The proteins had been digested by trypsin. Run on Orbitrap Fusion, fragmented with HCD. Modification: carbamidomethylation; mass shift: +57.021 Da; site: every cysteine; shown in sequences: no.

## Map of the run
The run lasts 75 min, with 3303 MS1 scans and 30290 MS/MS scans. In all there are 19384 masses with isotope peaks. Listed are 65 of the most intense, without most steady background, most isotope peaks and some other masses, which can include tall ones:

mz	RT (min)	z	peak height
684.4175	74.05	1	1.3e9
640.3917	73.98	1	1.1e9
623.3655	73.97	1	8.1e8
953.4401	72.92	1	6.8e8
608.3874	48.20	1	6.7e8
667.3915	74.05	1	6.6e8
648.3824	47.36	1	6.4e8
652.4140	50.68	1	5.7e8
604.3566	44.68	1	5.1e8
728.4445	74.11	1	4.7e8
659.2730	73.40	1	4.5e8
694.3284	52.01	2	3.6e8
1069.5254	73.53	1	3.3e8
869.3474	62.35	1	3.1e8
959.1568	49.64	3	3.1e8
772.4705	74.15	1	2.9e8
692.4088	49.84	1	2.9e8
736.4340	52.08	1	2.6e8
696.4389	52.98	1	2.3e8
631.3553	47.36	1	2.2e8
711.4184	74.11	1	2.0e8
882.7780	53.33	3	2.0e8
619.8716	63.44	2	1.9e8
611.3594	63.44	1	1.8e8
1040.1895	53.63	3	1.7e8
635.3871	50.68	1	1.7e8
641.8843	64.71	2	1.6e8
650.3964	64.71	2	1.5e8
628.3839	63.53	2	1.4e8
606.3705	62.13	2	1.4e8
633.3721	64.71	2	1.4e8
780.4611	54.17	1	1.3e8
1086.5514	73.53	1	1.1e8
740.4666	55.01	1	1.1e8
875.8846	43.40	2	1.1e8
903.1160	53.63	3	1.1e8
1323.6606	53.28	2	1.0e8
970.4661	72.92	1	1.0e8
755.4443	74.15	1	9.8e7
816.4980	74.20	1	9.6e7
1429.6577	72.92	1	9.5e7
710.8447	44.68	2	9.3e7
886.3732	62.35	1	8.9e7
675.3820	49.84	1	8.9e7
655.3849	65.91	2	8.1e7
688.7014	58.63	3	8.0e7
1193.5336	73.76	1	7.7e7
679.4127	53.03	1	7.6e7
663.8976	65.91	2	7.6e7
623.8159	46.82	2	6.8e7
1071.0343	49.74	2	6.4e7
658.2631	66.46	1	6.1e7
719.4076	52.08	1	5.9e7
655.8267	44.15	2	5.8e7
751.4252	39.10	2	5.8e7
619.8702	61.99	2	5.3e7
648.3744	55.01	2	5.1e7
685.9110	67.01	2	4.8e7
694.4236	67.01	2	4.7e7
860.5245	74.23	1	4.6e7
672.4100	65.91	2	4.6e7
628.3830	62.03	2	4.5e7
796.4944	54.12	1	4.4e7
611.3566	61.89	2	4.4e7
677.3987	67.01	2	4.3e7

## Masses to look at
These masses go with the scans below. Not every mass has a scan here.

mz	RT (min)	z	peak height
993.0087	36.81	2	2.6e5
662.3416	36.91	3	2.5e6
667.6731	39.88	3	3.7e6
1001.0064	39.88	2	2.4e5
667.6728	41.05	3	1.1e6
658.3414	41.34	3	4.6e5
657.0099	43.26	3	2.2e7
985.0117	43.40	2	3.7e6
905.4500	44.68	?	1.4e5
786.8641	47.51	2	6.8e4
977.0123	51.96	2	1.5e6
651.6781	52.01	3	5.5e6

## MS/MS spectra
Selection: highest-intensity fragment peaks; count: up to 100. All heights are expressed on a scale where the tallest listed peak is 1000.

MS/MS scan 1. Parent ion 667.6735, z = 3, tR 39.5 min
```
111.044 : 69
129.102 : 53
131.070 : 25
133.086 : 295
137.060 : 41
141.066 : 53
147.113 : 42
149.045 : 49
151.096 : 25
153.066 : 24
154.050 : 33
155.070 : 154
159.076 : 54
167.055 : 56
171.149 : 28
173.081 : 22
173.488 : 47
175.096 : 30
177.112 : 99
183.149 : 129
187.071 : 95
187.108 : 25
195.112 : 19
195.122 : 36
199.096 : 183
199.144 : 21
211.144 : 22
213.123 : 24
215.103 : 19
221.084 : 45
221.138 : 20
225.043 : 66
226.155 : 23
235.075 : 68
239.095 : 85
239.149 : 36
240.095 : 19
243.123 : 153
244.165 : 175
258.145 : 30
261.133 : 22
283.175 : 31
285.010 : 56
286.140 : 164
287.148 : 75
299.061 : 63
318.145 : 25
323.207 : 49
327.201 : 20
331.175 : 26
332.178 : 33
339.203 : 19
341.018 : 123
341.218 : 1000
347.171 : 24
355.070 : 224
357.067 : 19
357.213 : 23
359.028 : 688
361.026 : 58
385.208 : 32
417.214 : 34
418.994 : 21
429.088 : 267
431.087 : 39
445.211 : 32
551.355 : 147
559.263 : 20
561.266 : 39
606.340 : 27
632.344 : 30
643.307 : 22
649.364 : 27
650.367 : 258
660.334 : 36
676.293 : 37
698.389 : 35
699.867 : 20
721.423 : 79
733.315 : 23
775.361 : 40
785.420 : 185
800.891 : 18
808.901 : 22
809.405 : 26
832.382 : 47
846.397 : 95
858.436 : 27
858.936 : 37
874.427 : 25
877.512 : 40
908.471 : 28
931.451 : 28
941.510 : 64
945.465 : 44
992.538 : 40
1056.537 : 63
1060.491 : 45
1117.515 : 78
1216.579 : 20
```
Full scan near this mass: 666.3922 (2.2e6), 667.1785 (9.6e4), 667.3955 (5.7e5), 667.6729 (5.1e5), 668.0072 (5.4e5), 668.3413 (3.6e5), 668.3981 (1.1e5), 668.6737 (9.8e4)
Candidate: ADVVW[Dioxidation]KDVDGVSM[Oxidation]PIPPK
Confidence in the match: 90%
Fragment ions: 129.102 -> y1-H2O+ | 147.113 -> y1+ | 159.076 -> a2+ | 187.071 -> b2+ | 226.155 -> y2-H2O+ | 244.165 -> y2+ | 258.145 -> a3+ | 286.140 -> b3+ | 323.207 -> y3-H2O+ | 341.218 -> y3+ | 357.213 -> a4+ | 385.208 -> b4+ | 417.214 -> int. VVW[Dioxidation] | 445.211 -> int. SM[Oxidation]PI | 551.355 -> y5+ | 559.263 -> b10++ | 561.266 -> int. VW[Dioxidation]KD | 643.307 -> b12-H2O++ | 698.389 -> y6+ | 699.867 -> y13++ | 721.423 -> y7-CH4SO+ | 785.420 -> y7+ | 808.901 -> y14++ | 809.405 -> y14++ isotope | 846.397 -> b7+ | 858.436 -> y15++ | 858.936 -> y15++ isotope | 877.512 -> y9-CH4SO+ | 941.510 -> y9+ | 945.465 -> b8+ | 992.538 -> y10-CH4SO+ | 1056.537 -> y10+ | 1060.491 -> b9+ | 1117.515 -> b10+ | 1216.579 -> b11+

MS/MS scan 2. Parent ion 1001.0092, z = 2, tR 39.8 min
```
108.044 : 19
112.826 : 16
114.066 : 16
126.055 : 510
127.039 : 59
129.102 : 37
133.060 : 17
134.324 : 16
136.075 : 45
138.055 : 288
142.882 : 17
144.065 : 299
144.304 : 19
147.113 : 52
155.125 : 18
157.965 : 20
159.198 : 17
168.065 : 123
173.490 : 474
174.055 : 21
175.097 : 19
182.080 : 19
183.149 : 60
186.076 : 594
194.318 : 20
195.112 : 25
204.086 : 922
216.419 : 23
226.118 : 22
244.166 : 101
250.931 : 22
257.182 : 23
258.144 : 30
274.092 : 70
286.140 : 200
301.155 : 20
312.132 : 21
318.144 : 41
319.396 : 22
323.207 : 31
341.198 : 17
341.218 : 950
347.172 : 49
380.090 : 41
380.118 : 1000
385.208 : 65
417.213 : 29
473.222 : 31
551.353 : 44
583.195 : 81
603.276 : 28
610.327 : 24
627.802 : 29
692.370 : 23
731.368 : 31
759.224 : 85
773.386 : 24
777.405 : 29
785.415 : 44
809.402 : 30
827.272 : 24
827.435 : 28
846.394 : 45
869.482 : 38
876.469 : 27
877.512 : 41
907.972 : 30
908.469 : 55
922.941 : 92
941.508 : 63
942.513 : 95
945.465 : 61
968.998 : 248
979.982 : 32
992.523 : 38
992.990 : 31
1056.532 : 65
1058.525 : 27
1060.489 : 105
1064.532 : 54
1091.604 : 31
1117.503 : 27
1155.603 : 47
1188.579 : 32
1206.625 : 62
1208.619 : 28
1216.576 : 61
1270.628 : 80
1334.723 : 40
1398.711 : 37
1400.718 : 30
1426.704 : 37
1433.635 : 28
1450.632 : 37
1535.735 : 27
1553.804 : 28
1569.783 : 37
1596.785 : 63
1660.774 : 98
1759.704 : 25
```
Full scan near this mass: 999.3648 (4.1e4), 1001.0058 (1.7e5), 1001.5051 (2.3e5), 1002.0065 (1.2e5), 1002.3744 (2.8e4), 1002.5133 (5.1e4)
The same neutral mass as scan 1, in a different charge state and at about the same time. The peaks in common include that scan's b11+, y1+, y2+, y3+, y5+, y7+, y9+ and y10+.
Candidate: ADVVW[Dioxidation]KDVDGVSM[Oxidation]PIPPK
Confidence in the match: 90%
Fragment ions: 129.102 -> y1-H2O+ | 147.113 -> y1+ | 244.166 -> y2+ | 258.144 -> a3+ | 286.140 -> b3+ | 323.207 -> y3-H2O+ | 341.218 -> y3+ | 385.208 -> b4+ | 417.213 -> int. VVW[Dioxidation] | 551.353 -> y5+ | 603.276 -> b5+ | 731.368 -> b6+ | 785.415 -> y7+ | 846.394 -> b7+ | 877.512 -> y9-CH4SO+ | 907.972 -> y16++ | 908.469 -> y16++ isotope | 941.508 -> y9+ | 945.465 -> b8+ | 968.998 -> prec-CH4SO++ | 1056.532 -> y10+ | 1060.489 -> b9+ | 1091.604 -> y11-CH4SO+ | 1117.503 -> b10+ | 1155.603 -> y11+ | 1188.579 -> a11+ | 1206.625 -> y12-CH4SO+ | 1216.576 -> b11+ | 1270.628 -> y12+ | 1334.723 -> y13-CH4SO+ | 1398.711 -> y13+ | 1433.635 -> b13-NH3+ | 1450.632 -> b13+ | 1596.785 -> b15-CH4SO+ | 1660.774 -> b15+

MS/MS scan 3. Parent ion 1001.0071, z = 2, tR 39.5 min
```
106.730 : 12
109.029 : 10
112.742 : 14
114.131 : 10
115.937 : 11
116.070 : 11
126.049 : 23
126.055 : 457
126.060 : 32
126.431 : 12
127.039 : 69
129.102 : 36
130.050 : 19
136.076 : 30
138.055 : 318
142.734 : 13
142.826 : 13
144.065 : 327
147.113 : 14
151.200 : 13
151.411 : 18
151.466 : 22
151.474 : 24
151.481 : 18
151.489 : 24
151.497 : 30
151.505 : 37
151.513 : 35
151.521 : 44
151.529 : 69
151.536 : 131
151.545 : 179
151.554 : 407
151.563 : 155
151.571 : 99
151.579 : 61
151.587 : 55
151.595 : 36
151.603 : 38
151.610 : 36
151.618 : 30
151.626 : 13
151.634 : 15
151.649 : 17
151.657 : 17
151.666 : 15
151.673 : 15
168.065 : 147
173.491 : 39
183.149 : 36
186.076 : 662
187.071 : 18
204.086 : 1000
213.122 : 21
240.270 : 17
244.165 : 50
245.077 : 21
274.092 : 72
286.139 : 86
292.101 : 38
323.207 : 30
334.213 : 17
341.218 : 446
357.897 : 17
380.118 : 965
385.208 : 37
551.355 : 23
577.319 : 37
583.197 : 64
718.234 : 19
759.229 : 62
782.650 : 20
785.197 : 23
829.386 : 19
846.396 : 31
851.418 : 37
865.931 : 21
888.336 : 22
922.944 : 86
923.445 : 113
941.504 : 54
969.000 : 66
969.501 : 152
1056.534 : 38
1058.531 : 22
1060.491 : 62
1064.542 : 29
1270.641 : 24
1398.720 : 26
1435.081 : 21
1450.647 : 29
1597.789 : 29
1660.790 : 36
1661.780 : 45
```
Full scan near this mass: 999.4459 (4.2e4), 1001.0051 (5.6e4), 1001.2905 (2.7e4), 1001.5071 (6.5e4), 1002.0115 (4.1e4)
Candidate: ADVVW[Dioxidation]KDVDGVSM[Oxidation]PIPPK
Confidence in the match: 40%
Runners-up: something else (60%)
Fragment ions: 129.102 -> y1-H2O+ | 147.113 -> y1+ | 187.071 -> b2+ | 244.165 -> y2+ | 286.139 -> b3+ | 323.207 -> y3-H2O+ | 341.218 -> y3+ | 385.208 -> b4+ | 551.355 -> y5+ | 846.396 -> b7+ | 941.504 -> y9+ | 969.000 -> prec-CH4SO++ | 969.501 -> prec-CH4SO++ isotope | 1056.534 -> y10+ | 1060.491 -> b9+ | 1270.641 -> y12+ | 1398.720 -> y13+ | 1450.647 -> b13+ | 1660.790 -> b15+ | 1661.780 -> b15+ isotope

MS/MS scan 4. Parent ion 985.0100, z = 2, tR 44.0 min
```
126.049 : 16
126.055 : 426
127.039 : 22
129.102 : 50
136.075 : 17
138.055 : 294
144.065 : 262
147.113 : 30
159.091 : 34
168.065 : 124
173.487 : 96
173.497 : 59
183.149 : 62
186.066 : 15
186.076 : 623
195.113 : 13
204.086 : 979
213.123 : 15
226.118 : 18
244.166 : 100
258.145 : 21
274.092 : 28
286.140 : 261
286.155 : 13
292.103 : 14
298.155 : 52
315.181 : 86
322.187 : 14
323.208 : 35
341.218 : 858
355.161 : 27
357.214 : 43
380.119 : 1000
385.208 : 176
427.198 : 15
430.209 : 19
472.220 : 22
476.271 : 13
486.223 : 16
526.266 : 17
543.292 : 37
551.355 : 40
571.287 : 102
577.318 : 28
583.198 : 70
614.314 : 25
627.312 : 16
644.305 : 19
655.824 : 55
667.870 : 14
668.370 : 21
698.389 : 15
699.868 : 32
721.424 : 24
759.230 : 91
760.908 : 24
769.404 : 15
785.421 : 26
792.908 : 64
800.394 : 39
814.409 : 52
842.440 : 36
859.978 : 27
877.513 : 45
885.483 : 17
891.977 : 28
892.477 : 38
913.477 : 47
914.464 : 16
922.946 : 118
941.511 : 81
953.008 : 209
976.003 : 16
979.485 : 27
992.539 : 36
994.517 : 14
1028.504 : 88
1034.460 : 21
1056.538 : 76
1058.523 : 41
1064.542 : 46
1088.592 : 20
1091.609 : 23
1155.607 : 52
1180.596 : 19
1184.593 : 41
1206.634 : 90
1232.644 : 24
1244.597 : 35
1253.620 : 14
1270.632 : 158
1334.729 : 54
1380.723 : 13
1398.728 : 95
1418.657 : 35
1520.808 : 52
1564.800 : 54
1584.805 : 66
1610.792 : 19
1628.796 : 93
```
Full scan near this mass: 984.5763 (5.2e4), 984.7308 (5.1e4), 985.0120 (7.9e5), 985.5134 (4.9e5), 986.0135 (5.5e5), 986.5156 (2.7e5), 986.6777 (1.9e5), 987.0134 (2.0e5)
Against scan 1, the neutral mass is about 31.99 Da lighter. Recurring here: scan 1's y2+, y3+, y5+, y6+, y7+, y9+, y10+ and y13++. Moved by the same mass, divided by the ion's charge: scan 1's b7+ to 814.409, b8+ to 913.477, b9+ to 1028.504, b11+ to 1184.593, y14++ to 792.908.
Candidate: ADVVWKDVDGVSM[Oxidation]PIPPK
Confidence in the match: 99%
Fragment ions: 129.102 -> y1-H2O+ | 147.113 -> y1+ | 159.091 -> imm W | 244.166 -> y2+ | 258.145 -> a3+ | 286.140 -> b3+ | 323.208 -> y3-H2O+ | 341.218 -> y3+ | 357.214 -> a4+ | 385.208 -> b4+ | 430.209 -> int. WKD | 543.292 -> a5+ | 551.355 -> y5+ | 571.287 -> b5+ | 627.312 -> b12-H2O++ | 667.870 -> y13-CH4SO++ | 668.370 -> y13-CH4SO++ isotope | 698.389 -> y6+ | 699.868 -> y13++ | 721.424 -> y7-CH4SO+ | 760.908 -> y14-CH4SO++ | 785.421 -> y7+ | 792.908 -> y14++ | 814.409 -> b7+ | 842.440 -> y15++ | 859.978 -> y16-CH4SO++ | 877.513 -> y9-CH4SO+ | 885.483 -> a8+ | 891.977 -> y16++ | 892.477 -> y16++ isotope | 913.477 -> b8+ | 941.511 -> y9+ | 953.008 -> prec-CH4SO++ | 976.003 -> prec-H2O++ | 992.539 -> y10-CH4SO+ | 1028.504 -> b9+ | 1056.538 -> y10+ | 1091.609 -> y11-CH4SO+ | 1155.607 -> y11+ | 1184.593 -> b11+ | 1206.634 -> y12-CH4SO+ | 1253.620 -> b12-H2O+ | 1270.632 -> y12+ | 1334.729 -> y13-CH4SO+ | 1380.723 -> y13-H2O+ | 1398.728 -> y13+ | 1418.657 -> b13+ | 1520.808 -> y14-CH4SO+ | 1564.800 -> b15-CH4SO+ | 1584.805 -> y14+ | 1610.792 -> b15-H2O+ | 1628.796 -> b15+

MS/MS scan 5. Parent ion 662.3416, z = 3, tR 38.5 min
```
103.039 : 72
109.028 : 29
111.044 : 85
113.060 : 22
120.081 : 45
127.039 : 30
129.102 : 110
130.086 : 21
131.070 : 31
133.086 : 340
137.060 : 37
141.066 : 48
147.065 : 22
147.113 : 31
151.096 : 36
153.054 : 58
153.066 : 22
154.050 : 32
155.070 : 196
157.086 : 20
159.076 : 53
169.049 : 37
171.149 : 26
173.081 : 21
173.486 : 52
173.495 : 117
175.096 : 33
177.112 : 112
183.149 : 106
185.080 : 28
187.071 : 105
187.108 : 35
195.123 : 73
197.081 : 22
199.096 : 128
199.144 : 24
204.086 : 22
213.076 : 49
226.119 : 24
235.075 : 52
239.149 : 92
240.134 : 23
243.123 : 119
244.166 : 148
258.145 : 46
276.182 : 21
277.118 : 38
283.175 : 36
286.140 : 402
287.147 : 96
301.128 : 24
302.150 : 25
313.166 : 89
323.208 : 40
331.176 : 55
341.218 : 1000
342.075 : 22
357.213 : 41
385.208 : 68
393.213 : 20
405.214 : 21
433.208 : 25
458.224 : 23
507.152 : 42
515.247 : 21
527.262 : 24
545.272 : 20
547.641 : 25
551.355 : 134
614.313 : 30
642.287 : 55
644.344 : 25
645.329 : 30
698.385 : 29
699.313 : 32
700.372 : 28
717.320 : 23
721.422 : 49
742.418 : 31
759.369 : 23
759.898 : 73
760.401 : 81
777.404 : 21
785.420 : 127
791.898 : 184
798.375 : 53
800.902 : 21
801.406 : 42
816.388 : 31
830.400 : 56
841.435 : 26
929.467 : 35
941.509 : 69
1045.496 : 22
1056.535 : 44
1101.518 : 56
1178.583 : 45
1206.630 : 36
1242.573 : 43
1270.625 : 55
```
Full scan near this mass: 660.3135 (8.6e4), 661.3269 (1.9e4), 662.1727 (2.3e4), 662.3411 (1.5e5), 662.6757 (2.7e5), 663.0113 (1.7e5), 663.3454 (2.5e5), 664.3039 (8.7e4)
Compared with scan 4, this peptide measures about 16.00 Da heavier. Recurring here: scan 4's y2+, y3+, y5+, y6+, y7+, y9+, y10+ and y12+. Moved by the same mass, divided by the ion's charge: scan 4's b7+ to 830.400, b8+ to 929.467, y14++ to 800.902.
Candidate: ADVVW[Oxidation]KDVDGVSM[Oxidation]PIPPK
Confidence in the match: 70%
Runners-up: something else (30%)
Fragment ions: 129.102 -> y1-H2O+ | 130.086 -> y1-NH3+ | 147.113 -> y1+ | 159.076 -> a2+ | 171.149 -> int. VV-CO | 187.071 -> b2+ | 187.108 -> int. VS | 199.144 -> int. VV | 235.075 -> int. SM[Oxidation] | 244.166 -> y2+ | 258.145 -> a3+ | 276.182 -> y5++ | 286.140 -> b3+ | 302.150 -> int. VW[Oxidation] | 323.208 -> y3-H2O+ | 331.176 -> int. W[Oxidation]K | 341.218 -> y3+ | 357.213 -> a4+ | 385.208 -> b4+ | 393.213 -> y7++ | 458.224 -> int. KDVD | 545.272 -> int. VW[Oxidation]KD | 551.355 -> y5+ | 698.385 -> y6+ | 721.422 -> y7-CH4SO+ | 785.420 -> y7+ | 791.898 -> y14-H2O++ | 800.902 -> y14++ | 830.400 -> b7+ | 841.435 -> y15-H2O++ | 929.467 -> b8+ | 941.509 -> y9+ | 1056.535 -> y10+ | 1101.518 -> b10+ | 1206.630 -> y12-CH4SO+ | 1270.625 -> y12+

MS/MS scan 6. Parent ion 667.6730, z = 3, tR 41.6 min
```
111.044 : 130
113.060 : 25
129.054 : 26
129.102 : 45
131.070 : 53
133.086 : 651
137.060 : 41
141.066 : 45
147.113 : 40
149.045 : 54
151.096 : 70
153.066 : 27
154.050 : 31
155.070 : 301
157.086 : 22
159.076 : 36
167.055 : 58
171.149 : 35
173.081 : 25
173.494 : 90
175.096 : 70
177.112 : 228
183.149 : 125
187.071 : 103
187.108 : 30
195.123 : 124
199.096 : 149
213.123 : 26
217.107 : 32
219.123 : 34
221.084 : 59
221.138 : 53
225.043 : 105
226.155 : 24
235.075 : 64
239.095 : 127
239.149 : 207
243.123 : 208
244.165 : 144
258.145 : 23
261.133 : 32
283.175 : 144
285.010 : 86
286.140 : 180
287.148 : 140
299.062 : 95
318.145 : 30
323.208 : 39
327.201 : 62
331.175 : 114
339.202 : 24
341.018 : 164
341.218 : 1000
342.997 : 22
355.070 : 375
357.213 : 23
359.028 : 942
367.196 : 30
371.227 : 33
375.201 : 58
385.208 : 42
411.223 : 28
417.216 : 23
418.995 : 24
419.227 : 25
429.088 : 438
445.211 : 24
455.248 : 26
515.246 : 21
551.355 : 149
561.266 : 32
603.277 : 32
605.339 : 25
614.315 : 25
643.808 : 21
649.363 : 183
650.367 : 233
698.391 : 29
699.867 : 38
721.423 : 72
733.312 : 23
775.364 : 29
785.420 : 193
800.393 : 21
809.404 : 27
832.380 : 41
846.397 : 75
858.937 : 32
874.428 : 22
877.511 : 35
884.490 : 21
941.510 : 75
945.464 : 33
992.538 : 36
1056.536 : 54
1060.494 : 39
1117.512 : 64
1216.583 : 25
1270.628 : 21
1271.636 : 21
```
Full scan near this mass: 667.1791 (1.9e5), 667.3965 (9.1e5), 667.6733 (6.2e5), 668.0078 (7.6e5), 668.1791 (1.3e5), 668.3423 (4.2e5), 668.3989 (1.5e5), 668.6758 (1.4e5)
Same precursor as scan 1, but 2 min later. The peaks in common include scan 1's y2+, y3+, y5+, y6+, y7+, y9+, y10+ and y13++.
Candidate: ADVVW[Dioxidation]KDVDGVSM[Oxidation]PIPPK
Confidence in the match: 90%
Fragment ions: 129.102 -> y1-H2O+ | 147.113 -> y1+ | 159.076 -> a2+ | 187.071 -> b2+ | 226.155 -> y2-H2O+ | 244.165 -> y2+ | 258.145 -> a3+ | 286.140 -> b3+ | 323.208 -> y3-H2O+ | 341.218 -> y3+ | 357.213 -> a4+ | 367.196 -> b4-H2O+ | 385.208 -> b4+ | 445.211 -> int. SM[Oxidation]PI | 551.355 -> y5+ | 561.266 -> int. VW[Dioxidation]KD | 603.277 -> b5+ | 698.391 -> y6+ | 699.867 -> y13++ | 721.423 -> y7-CH4SO+ | 785.420 -> y7+ | 800.393 -> y14-NH3++ | 846.397 -> b7+ | 877.511 -> y9-CH4SO+ | 884.490 -> y8+ | 941.510 -> y9+ | 945.464 -> b8+ | 992.538 -> y10-CH4SO+ | 1056.536 -> y10+ | 1060.494 -> b9+ | 1117.512 -> b10+ | 1216.583 -> b11+ | 1270.628 -> y12+ | 1271.636 -> y12+ isotope

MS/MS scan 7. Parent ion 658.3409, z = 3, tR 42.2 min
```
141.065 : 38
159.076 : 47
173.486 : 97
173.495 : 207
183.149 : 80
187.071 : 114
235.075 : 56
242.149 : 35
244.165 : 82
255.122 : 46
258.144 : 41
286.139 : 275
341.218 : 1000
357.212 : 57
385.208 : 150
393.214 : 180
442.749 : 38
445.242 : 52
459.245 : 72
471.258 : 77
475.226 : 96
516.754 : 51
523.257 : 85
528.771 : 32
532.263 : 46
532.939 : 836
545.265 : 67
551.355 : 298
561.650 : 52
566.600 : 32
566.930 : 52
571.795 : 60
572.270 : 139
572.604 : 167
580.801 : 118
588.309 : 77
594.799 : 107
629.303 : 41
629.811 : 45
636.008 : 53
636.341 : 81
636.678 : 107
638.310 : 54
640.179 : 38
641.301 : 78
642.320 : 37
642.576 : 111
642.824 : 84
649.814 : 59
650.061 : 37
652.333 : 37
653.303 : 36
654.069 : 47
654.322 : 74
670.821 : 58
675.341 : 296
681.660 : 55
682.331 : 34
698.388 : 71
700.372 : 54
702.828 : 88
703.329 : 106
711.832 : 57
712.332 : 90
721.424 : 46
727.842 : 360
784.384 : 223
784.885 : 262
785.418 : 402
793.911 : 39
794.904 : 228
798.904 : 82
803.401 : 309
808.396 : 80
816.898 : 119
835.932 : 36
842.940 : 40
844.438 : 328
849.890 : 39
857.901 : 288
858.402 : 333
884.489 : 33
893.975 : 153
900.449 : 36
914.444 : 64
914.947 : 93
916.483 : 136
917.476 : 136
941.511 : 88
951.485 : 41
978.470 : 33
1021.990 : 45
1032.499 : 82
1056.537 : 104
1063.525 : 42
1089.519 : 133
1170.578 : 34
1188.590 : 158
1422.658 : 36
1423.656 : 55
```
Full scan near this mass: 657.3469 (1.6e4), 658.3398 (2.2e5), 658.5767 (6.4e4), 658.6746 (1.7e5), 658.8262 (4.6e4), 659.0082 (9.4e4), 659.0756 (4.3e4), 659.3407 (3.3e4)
Compared with scan 4, this peptide measures about 4.00 Da heavier. Recurring here: that scan's b4+, y2+, y3+, y5+, y6+, y7+, y9+ and y10+. Shifted by that mass, divided by the ion's charge: that scan's b8+ to 917.476, b9+ to 1032.499, b11+ to 1188.590, b13+ to 1422.658, y14++ to 794.904.
Candidate: ADVVW[Trp->Kynurenin]KDVDGVSM[Oxidation]PIPPK
Confidence in the match: 85%
Runners-up: something else (15%)
Fragment ions: 159.076 -> a2+ | 187.071 -> b2+ | 235.075 -> int. SM[Oxidation] | 244.165 -> y2+ | 258.144 -> a3+ | 286.139 -> b3+ | 341.218 -> y3+ | 357.212 -> a4+ | 385.208 -> b4+ | 393.214 -> y7++ | 442.749 -> y8++ | 459.245 -> b8++ | 471.258 -> y9++ | 516.754 -> b9++ | 528.771 -> y10++ | 545.265 -> b10++ | 551.355 -> y5+ | 594.799 -> b11++ | 629.303 -> b12-H2O++ | 638.310 -> b12++ | 652.333 -> prec-H2O+++ | 698.388 -> y6+ | 702.828 -> b13-H2O++ | 703.329 -> b13-H2O++ isotope | 711.832 -> b13++ | 712.332 -> b13++ isotope | 721.424 -> y7-CH4SO+ | 785.418 -> y7+ | 794.904 -> y14++ | 816.898 -> b15++ | 835.932 -> y15-NH3++ | 844.438 -> y15++ | 884.489 -> y8+ | 893.975 -> y16++ | 900.449 -> b8-NH3+ | 917.476 -> b8+ | 941.511 -> y9+ | 951.485 -> y17++ | 1032.499 -> b9+ | 1056.537 -> y10+ | 1089.519 -> b10+ | 1170.578 -> b11-H2O+ | 1188.590 -> b11+ | 1422.658 -> b13+ | 1423.656 -> b13+ isotope

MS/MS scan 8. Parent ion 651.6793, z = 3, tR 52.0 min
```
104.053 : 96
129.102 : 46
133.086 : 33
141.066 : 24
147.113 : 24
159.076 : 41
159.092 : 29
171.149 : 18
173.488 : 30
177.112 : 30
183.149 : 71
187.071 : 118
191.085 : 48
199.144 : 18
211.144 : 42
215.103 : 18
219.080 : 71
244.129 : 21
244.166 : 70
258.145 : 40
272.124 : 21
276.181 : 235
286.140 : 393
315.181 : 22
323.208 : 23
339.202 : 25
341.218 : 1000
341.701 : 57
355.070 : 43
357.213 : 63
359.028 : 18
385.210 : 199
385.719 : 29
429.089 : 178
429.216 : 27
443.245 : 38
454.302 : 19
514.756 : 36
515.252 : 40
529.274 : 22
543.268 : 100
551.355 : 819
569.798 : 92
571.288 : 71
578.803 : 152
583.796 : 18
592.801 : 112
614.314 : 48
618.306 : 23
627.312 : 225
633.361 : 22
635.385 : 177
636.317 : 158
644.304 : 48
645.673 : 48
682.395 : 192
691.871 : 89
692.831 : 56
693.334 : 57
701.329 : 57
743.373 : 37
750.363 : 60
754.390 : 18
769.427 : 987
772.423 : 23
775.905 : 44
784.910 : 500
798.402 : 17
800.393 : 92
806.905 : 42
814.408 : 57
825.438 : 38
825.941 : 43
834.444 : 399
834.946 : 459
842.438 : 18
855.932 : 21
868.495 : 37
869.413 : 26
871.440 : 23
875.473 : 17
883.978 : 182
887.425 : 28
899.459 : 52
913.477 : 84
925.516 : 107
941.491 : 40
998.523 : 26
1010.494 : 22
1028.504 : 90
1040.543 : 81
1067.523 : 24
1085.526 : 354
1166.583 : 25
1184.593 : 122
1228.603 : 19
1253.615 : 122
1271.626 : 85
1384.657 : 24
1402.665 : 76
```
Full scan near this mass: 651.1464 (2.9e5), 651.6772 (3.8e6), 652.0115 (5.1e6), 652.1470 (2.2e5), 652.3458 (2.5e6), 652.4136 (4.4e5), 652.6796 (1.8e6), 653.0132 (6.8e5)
Relative to scan 4, this peptide measures about 15.99 Da lighter. Shared peaks include that scan's b7+, b8+, b9+, b11+, y1+, y2+, y3+ and y5+. Moved by the same mass: that scan's b13+ to 1402.665, y6+ to 682.395, y7+ to 769.427, y9+ to 925.516, y10+ to 1040.543.
Candidate: ADVVWKDVDGVSMPIPPK
Confidence in the match: 99%
Fragment ions: 104.053 -> imm M | 129.102 -> y1-H2O+ | 147.113 -> y1+ | 159.076 -> a2+ | 159.092 -> imm W | 171.149 -> int. VV-CO | 183.149 -> int. PI-CO | 187.071 -> b2+ | 191.085 -> int. SM-CO | 199.144 -> int. VV | 211.144 -> int. PI | 215.103 -> int. DV | 219.080 -> int. SM | 244.129 -> int. KD | 244.166 -> y2+ | 258.145 -> a3+ | 272.124 -> int. VDG | 276.181 -> y5++ | 286.140 -> b3+ | 315.181 -> int. WK | 323.208 -> y3-H2O+ | 341.218 -> y3+ | 341.701 -> y6++ | 357.213 -> a4+ | 385.210 -> b4+ | 429.216 -> int. SMPI | 454.302 -> y4+ | 514.756 -> b9++ | 529.274 -> int. VWKD | 543.268 -> b10++ | 551.355 -> y5+ | 571.288 -> b5+ | 583.796 -> b11-H2O++ | 592.801 -> b11++ | 627.312 -> b12-H2O++ | 636.317 -> b12++ | 645.673 -> prec-H2O+++ | 682.395 -> y6+ | 691.871 -> y13++ | 692.831 -> b13-H2O++ | 693.334 -> b13-H2O++ isotope | 750.363 -> b14++ | 769.427 -> y7+ | 775.905 -> y14-H2O++ | 784.910 -> y14++ | 806.905 -> b15++ | 814.408 -> b7+ | 825.438 -> y15-H2O++ | 825.941 -> y15-H2O++ isotope | 834.444 -> y15++ | 834.946 -> y15++ isotope | 868.495 -> y8+ | 875.473 -> y16-NH3++ | 883.978 -> y16++ | 913.477 -> b8+ | 925.516 -> y9+ | 941.491 -> y17++ | 1010.494 -> b9-H2O+ | 1028.504 -> b9+ | 1040.543 -> y10+ | 1067.523 -> b10-H2O+ | 1085.526 -> b10+ | 1166.583 -> b11-H2O+ | 1184.593 -> b11+ | 1253.615 -> b12-H2O+ | 1271.626 -> b12+ | 1384.657 -> b13-H2O+ | 1402.665 -> b13+

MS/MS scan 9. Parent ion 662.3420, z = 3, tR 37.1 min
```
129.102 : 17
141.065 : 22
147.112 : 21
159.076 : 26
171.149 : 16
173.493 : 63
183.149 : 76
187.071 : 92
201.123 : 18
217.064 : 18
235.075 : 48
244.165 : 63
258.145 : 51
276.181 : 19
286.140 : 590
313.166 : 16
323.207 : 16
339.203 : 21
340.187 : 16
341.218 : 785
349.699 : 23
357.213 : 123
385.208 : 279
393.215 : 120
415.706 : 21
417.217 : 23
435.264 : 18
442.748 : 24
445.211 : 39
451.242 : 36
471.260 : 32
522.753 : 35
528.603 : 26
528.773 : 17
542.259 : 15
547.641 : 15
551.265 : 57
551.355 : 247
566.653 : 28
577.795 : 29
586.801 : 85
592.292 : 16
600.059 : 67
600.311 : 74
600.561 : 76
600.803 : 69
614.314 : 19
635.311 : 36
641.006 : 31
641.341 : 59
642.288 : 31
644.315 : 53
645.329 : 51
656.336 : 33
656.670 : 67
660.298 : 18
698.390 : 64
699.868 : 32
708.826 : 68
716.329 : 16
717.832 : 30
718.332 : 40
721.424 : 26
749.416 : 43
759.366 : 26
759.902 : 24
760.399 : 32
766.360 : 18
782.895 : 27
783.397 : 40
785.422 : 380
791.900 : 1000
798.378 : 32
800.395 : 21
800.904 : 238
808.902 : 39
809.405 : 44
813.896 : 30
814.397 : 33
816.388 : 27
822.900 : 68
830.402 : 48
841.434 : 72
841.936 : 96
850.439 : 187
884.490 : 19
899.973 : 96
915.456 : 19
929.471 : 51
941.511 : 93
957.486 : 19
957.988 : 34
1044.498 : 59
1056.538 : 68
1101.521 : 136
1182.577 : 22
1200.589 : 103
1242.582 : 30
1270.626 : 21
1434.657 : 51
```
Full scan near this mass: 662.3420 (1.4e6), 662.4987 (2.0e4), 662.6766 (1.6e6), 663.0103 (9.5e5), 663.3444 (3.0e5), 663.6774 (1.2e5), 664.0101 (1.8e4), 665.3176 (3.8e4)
Compared with scan 4, this peptide measures about 16.00 Da heavier. Shared peaks include scan 4's y3+, y5+, y6+, y7+, y9+, y10+, y12+ and y13++. Shifted by that mass: scan 4's b7+ to 830.402, b8+ to 929.471, b9+ to 1044.498, b11+ to 1200.589, b13+ to 1434.657.
Candidate: ADVVW[Oxidation]KDVDGVSM[Oxidation]PIPPK
Confidence in the match: 90%
Fragment ions: 129.102 -> y1-H2O+ | 147.112 -> y1+ | 159.076 -> a2+ | 187.071 -> b2+ | 217.064 -> int. SM[Oxidation]-H2O | 235.075 -> int. SM[Oxidation] | 244.165 -> y2+ | 258.145 -> a3+ | 276.181 -> y5++ | 286.140 -> b3+ | 323.207 -> y3-H2O+ | 341.218 -> y3+ | 349.699 -> y6++ | 357.213 -> a4+ | 385.208 -> b4+ | 393.215 -> y7++ | 415.706 -> b7++ | 442.748 -> y8++ | 445.211 -> int. SM[Oxidation]PI | 471.260 -> y9++ | 522.753 -> b9++ | 528.773 -> y10++ | 542.259 -> b10-H2O++ | 551.265 -> b10++ | 551.355 -> y5+ | 600.803 -> b11++ | 635.311 -> b12-H2O++ | 641.006 -> prec-CH4SO+++ | 641.341 -> prec-CH4SO+++ isotope | 644.315 -> b12++ | 656.336 -> prec-H2O+++ | 656.670 -> prec-NH3+++ | 698.390 -> y6+ | 699.868 -> y13++ | 708.826 -> b13-H2O++ | 717.832 -> b13++ | 718.332 -> b13++ isotope | 721.424 -> y7-CH4SO+ | 766.360 -> b14++ | 785.422 -> y7+ | 791.900 -> y14-H2O++ | 800.904 -> y14++ | 813.896 -> b15-H2O++ | 814.397 -> b15-H2O++ isotope | 822.900 -> b15++ | 830.402 -> b7+ | 841.434 -> y15-H2O++ | 841.936 -> y15-H2O++ isotope | 850.439 -> y15++ | 884.490 -> y8+ | 899.973 -> y16++ | 929.471 -> b8+ | 941.511 -> y9+ | 957.486 -> y17++ | 957.988 -> y17++ isotope | 1044.498 -> b9+ | 1056.538 -> y10+ | 1101.521 -> b10+ | 1182.577 -> b11-H2O+ | 1200.589 -> b11+ | 1270.626 -> y12+ | 1434.657 -> b13+

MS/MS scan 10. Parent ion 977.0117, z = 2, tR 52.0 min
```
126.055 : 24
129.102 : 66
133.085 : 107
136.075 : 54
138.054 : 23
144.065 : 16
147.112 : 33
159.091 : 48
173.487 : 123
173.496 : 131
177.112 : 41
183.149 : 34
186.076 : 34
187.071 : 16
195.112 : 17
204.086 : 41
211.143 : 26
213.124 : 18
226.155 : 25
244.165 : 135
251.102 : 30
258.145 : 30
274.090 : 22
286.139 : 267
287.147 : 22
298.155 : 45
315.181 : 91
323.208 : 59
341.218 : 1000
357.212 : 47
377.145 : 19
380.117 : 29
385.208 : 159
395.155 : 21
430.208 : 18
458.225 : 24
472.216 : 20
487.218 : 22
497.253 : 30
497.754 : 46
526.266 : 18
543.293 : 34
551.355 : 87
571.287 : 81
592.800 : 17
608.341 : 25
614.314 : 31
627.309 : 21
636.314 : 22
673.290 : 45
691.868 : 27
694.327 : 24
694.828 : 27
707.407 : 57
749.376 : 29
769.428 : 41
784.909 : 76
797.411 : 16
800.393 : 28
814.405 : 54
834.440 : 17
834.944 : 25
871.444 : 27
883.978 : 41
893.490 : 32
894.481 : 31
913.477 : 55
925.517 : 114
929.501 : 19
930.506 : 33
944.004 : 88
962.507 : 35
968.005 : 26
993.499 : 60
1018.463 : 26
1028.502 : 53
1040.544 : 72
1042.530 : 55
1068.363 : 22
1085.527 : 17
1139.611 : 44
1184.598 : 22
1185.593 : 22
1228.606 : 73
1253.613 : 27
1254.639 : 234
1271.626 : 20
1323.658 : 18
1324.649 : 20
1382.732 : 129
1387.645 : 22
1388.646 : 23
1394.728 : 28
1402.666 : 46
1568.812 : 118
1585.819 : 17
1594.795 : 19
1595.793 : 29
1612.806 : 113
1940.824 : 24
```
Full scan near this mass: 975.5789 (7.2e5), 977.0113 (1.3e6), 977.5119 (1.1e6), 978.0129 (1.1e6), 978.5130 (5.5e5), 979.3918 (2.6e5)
Same neutral mass as scan 8, in a different charge state and at about the same time. Recurring here: scan 8's y5+, y7+, y9+, y10+, y13++, y14++, y15++ and y16++.
Candidate: ADVVWKDVDGVSMPIPPK
Confidence in the match: 99%
Fragment ions: 129.102 -> y1-H2O+ | 147.112 -> y1+ | 159.091 -> imm W | 183.149 -> int. PI-CO | 187.071 -> b2+ | 195.112 -> int. PP | 211.143 -> int. PI | 226.155 -> y2-H2O+ | 244.165 -> y2+ | 258.145 -> a3+ | 286.139 -> b3+ | 315.181 -> int. WK | 323.208 -> y3-H2O+ | 341.218 -> y3+ | 357.212 -> a4+ | 385.208 -> b4+ | 430.208 -> int. WKD | 458.225 -> int. KDVD | 543.293 -> a5+ | 551.355 -> y5+ | 571.287 -> b5+ | 592.800 -> b11++ | 627.309 -> b12-H2O++ | 636.314 -> b12++ | 691.868 -> y13++ | 769.428 -> y7+ | 784.909 -> y14++ | 814.405 -> b7+ | 834.440 -> y15++ | 834.944 -> y15++ isotope | 883.978 -> y16++ | 913.477 -> b8+ | 925.517 -> y9+ | 968.005 -> prec-H2O++ | 1028.502 -> b9+ | 1040.544 -> y10+ | 1085.527 -> b10+ | 1139.611 -> y11+ | 1184.598 -> b11+ | 1185.593 -> b11+ isotope | 1253.613 -> b12-H2O+ | 1254.639 -> y12+ | 1271.626 -> b12+ | 1382.732 -> y13+ | 1402.666 -> b13+ | 1568.812 -> y14+ | 1594.795 -> b15-H2O+ | 1595.793 -> b15-H2O+ isotope | 1612.806 -> b15+

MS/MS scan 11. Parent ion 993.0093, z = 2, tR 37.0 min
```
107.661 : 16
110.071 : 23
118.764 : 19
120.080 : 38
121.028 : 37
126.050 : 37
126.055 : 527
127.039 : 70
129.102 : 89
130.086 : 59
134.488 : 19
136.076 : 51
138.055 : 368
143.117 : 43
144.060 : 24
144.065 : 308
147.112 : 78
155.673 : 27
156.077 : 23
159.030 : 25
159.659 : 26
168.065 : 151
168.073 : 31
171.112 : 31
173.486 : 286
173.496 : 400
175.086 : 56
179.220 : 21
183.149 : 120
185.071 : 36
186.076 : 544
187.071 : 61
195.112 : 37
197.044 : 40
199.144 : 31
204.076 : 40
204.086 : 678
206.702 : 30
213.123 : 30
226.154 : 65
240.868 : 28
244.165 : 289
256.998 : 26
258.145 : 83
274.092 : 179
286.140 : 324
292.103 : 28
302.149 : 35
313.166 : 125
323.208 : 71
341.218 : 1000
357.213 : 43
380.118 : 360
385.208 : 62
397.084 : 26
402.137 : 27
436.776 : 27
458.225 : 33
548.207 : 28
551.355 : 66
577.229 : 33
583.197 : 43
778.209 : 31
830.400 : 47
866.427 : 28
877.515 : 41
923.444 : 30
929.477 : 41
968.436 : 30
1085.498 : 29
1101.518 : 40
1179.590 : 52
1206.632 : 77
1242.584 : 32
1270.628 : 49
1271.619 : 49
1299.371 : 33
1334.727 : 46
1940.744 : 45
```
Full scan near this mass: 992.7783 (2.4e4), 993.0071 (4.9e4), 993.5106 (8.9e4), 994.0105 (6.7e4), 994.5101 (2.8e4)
Candidate: ADVVW[Oxidation]KDVDGVSM[Oxidation]PIPPK
Confidence in the match: 45%
Runners-up: something else (55%)
Fragment ions: 129.102 -> y1-H2O+ | 130.086 -> y1-NH3+ | 147.112 -> y1+ | 187.071 -> b2+ | 226.154 -> y2-H2O+ | 244.165 -> y2+ | 258.145 -> a3+ | 286.140 -> b3+ | 323.208 -> y3-H2O+ | 341.218 -> y3+ | 357.213 -> a4+ | 385.208 -> b4+ | 458.225 -> int. KDVD | 551.355 -> y5+ | 830.400 -> b7+ | 877.515 -> y9-CH4SO+ | 929.477 -> b8+ | 1101.518 -> b10+ | 1206.632 -> y12-CH4SO+ | 1270.628 -> y12+ | 1334.727 -> y13-CH4SO+

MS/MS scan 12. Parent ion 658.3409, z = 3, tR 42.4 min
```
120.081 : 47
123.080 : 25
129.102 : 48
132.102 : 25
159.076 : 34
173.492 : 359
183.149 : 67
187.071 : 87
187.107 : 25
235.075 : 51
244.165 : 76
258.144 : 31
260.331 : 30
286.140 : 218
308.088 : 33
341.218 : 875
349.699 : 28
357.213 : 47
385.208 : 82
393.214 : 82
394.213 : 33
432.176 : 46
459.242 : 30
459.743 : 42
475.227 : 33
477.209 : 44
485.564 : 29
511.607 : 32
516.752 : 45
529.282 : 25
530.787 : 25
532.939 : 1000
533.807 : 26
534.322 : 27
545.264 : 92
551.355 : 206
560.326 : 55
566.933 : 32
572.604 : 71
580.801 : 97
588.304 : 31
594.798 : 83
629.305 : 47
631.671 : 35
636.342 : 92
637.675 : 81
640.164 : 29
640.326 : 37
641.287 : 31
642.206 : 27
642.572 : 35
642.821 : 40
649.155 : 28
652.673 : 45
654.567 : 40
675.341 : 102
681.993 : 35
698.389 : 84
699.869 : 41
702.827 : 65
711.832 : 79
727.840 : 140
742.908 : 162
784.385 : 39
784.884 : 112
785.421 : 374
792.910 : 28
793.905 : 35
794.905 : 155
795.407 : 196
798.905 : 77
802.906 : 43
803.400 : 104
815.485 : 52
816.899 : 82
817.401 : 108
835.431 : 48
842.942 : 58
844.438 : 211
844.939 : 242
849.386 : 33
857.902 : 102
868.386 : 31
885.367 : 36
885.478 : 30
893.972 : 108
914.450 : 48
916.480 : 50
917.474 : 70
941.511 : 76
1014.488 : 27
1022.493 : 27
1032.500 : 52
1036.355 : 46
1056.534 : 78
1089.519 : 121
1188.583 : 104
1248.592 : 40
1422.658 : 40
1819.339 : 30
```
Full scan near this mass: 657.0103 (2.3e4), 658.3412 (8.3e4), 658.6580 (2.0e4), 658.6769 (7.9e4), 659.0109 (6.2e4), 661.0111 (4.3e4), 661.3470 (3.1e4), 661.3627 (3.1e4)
Same precursor as scan 7 and at about the same time. Shared peaks include that scan's y6+, y7+, y7++, y9+, y10+, y14++, y15++ and y16++.
Candidate: ADVVW[Trp->Kynurenin]KDVDGVSM[Oxidation]PIPPK
Confidence in the match: 90%
Fragment ions: 129.102 -> y1-H2O+ | 159.076 -> a2+ | 187.071 -> b2+ | 187.107 -> int. VS | 235.075 -> int. SM[Oxidation] | 244.165 -> y2+ | 258.144 -> a3+ | 286.140 -> b3+ | 341.218 -> y3+ | 349.699 -> y6++ | 357.213 -> a4+ | 385.208 -> b4+ | 393.214 -> y7++ | 459.242 -> b8++ | 516.752 -> b9++ | 534.322 -> y5-NH3+ | 545.264 -> b10++ | 551.355 -> y5+ | 594.798 -> b11++ | 629.305 -> b12-H2O++ | 698.389 -> y6+ | 699.869 -> y13++ | 702.827 -> b13-H2O++ | 711.832 -> b13++ | 785.421 -> y7+ | 794.905 -> y14++ | 795.407 -> y14++ isotope | 816.899 -> b15++ | 817.401 -> b15++ isotope | 835.431 -> y15-H2O++ | 844.438 -> y15++ | 844.939 -> y15++ isotope | 893.972 -> y16++ | 917.474 -> b8+ | 941.511 -> y9+ | 1014.488 -> b9-H2O+ | 1032.500 -> b9+ | 1056.534 -> y10+ | 1089.519 -> b10+ | 1188.583 -> b11+ | 1422.658 -> b13+

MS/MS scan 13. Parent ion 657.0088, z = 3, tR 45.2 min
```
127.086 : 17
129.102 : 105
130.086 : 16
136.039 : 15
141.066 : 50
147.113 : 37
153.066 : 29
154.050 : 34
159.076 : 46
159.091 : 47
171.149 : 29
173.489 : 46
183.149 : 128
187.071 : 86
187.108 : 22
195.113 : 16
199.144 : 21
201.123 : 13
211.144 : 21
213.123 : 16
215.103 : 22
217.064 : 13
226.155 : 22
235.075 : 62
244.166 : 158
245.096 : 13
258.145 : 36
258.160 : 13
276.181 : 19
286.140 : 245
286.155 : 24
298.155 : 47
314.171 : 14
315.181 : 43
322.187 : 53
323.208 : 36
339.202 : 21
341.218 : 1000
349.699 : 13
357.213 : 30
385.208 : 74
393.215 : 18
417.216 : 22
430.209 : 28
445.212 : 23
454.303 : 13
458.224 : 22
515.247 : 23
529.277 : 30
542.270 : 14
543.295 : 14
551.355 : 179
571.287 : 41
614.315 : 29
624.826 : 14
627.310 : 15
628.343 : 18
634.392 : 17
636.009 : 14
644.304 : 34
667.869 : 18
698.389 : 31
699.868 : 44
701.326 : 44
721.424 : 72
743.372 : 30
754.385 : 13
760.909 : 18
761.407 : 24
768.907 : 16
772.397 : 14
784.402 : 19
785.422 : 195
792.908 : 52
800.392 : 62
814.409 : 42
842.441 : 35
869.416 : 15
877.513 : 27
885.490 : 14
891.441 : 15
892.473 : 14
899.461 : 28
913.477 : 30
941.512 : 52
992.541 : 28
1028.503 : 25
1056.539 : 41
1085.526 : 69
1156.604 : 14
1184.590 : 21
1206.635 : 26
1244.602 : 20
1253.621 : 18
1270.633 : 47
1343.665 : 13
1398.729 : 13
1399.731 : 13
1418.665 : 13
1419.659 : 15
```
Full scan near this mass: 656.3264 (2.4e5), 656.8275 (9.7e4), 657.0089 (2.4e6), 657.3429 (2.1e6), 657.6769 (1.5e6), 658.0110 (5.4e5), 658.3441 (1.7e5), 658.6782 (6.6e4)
The same neutral mass as scan 4, in a different charge state. The peaks in common include scan 4's y7+, y9+, y10+, y12+, y13+, y13++, y14++ and y15++.
Candidate: ADVVWKDVDGVSM[Oxidation]PIPPK
Confidence in the match: 99%
Fragment ions: 129.102 -> y1-H2O+ | 130.086 -> y1-NH3+ | 147.113 -> y1+ | 159.076 -> a2+ | 159.091 -> imm W | 171.149 -> int. VV-CO | 183.149 -> int. PI-CO | 187.071 -> b2+ | 187.108 -> int. VS | 195.113 -> int. PP | 199.144 -> int. VV | 211.144 -> int. PI | 215.103 -> int. DV | 217.064 -> int. SM[Oxidation]-H2O | 226.155 -> y2-H2O+ | 235.075 -> int. SM[Oxidation] | 244.166 -> y2+ | 245.096 -> int. M[Oxidation]P | 258.145 -> a3+ | 258.160 -> int. VW-CO | 276.181 -> y5++ | 286.140 -> b3+ | 286.155 -> int. VW | 314.171 -> int. DVV | 315.181 -> int. WK | 323.208 -> y3-H2O+ | 341.218 -> y3+ | 349.699 -> y6++ | 357.213 -> a4+ | 385.208 -> b4+ | 393.215 -> y7++ | 430.209 -> int. WKD | 445.212 -> int. SM[Oxidation]PI | 454.303 -> y4+ | 458.224 -> int. KDVD | 529.277 -> int. VWKD | 543.295 -> a5+ | 551.355 -> y5+ | 571.287 -> b5+ | 627.310 -> b12-H2O++ | 634.392 -> y6-CH4SO+ | 667.869 -> y13-CH4SO++ | 698.389 -> y6+ | 699.868 -> y13++ | 701.326 -> b13-NH3++ | 721.424 -> y7-CH4SO+ | 760.909 -> y14-CH4SO++ | 761.407 -> y14-CH4SO++ isotope | 784.402 -> y14-NH3++ | 785.422 -> y7+ | 792.908 -> y14++ | 814.409 -> b7+ | 842.441 -> y15++ | 877.513 -> y9-CH4SO+ | 913.477 -> b8+ | 941.512 -> y9+ | 992.541 -> y10-CH4SO+ | 1028.503 -> b9+ | 1056.539 -> y10+ | 1085.526 -> b10+ | 1156.604 -> a11+ | 1184.590 -> b11+ | 1206.635 -> y12-CH4SO+ | 1253.621 -> b12-H2O+ | 1270.633 -> y12+ | 1398.729 -> y13+ | 1399.731 -> y13+ isotope | 1418.665 -> b13+ | 1419.659 -> b13+ isotope

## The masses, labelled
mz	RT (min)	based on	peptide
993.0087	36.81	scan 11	ADVVW[Oxidation]KDVDGVSM[Oxidation]PIPPK (only a guess)
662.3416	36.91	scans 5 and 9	ADVVW[Oxidation]KDVDGVSM[Oxidation]PIPPK
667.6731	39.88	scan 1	ADVVW[Dioxidation]KDVDGVSM[Oxidation]PIPPK
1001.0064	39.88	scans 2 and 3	ADVVW[Dioxidation]KDVDGVSM[Oxidation]PIPPK
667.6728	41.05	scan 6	ADVVW[Dioxidation]KDVDGVSM[Oxidation]PIPPK
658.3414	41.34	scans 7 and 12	ADVVW[Trp->Kynurenin]KDVDGVSM[Oxidation]PIPPK
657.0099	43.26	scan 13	ADVVWKDVDGVSM[Oxidation]PIPPK
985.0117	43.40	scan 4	ADVVWKDVDGVSM[Oxidation]PIPPK
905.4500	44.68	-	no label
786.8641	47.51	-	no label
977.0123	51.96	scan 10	ADVVWKDVDGVSMPIPPK
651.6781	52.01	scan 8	ADVVWKDVDGVSMPIPPK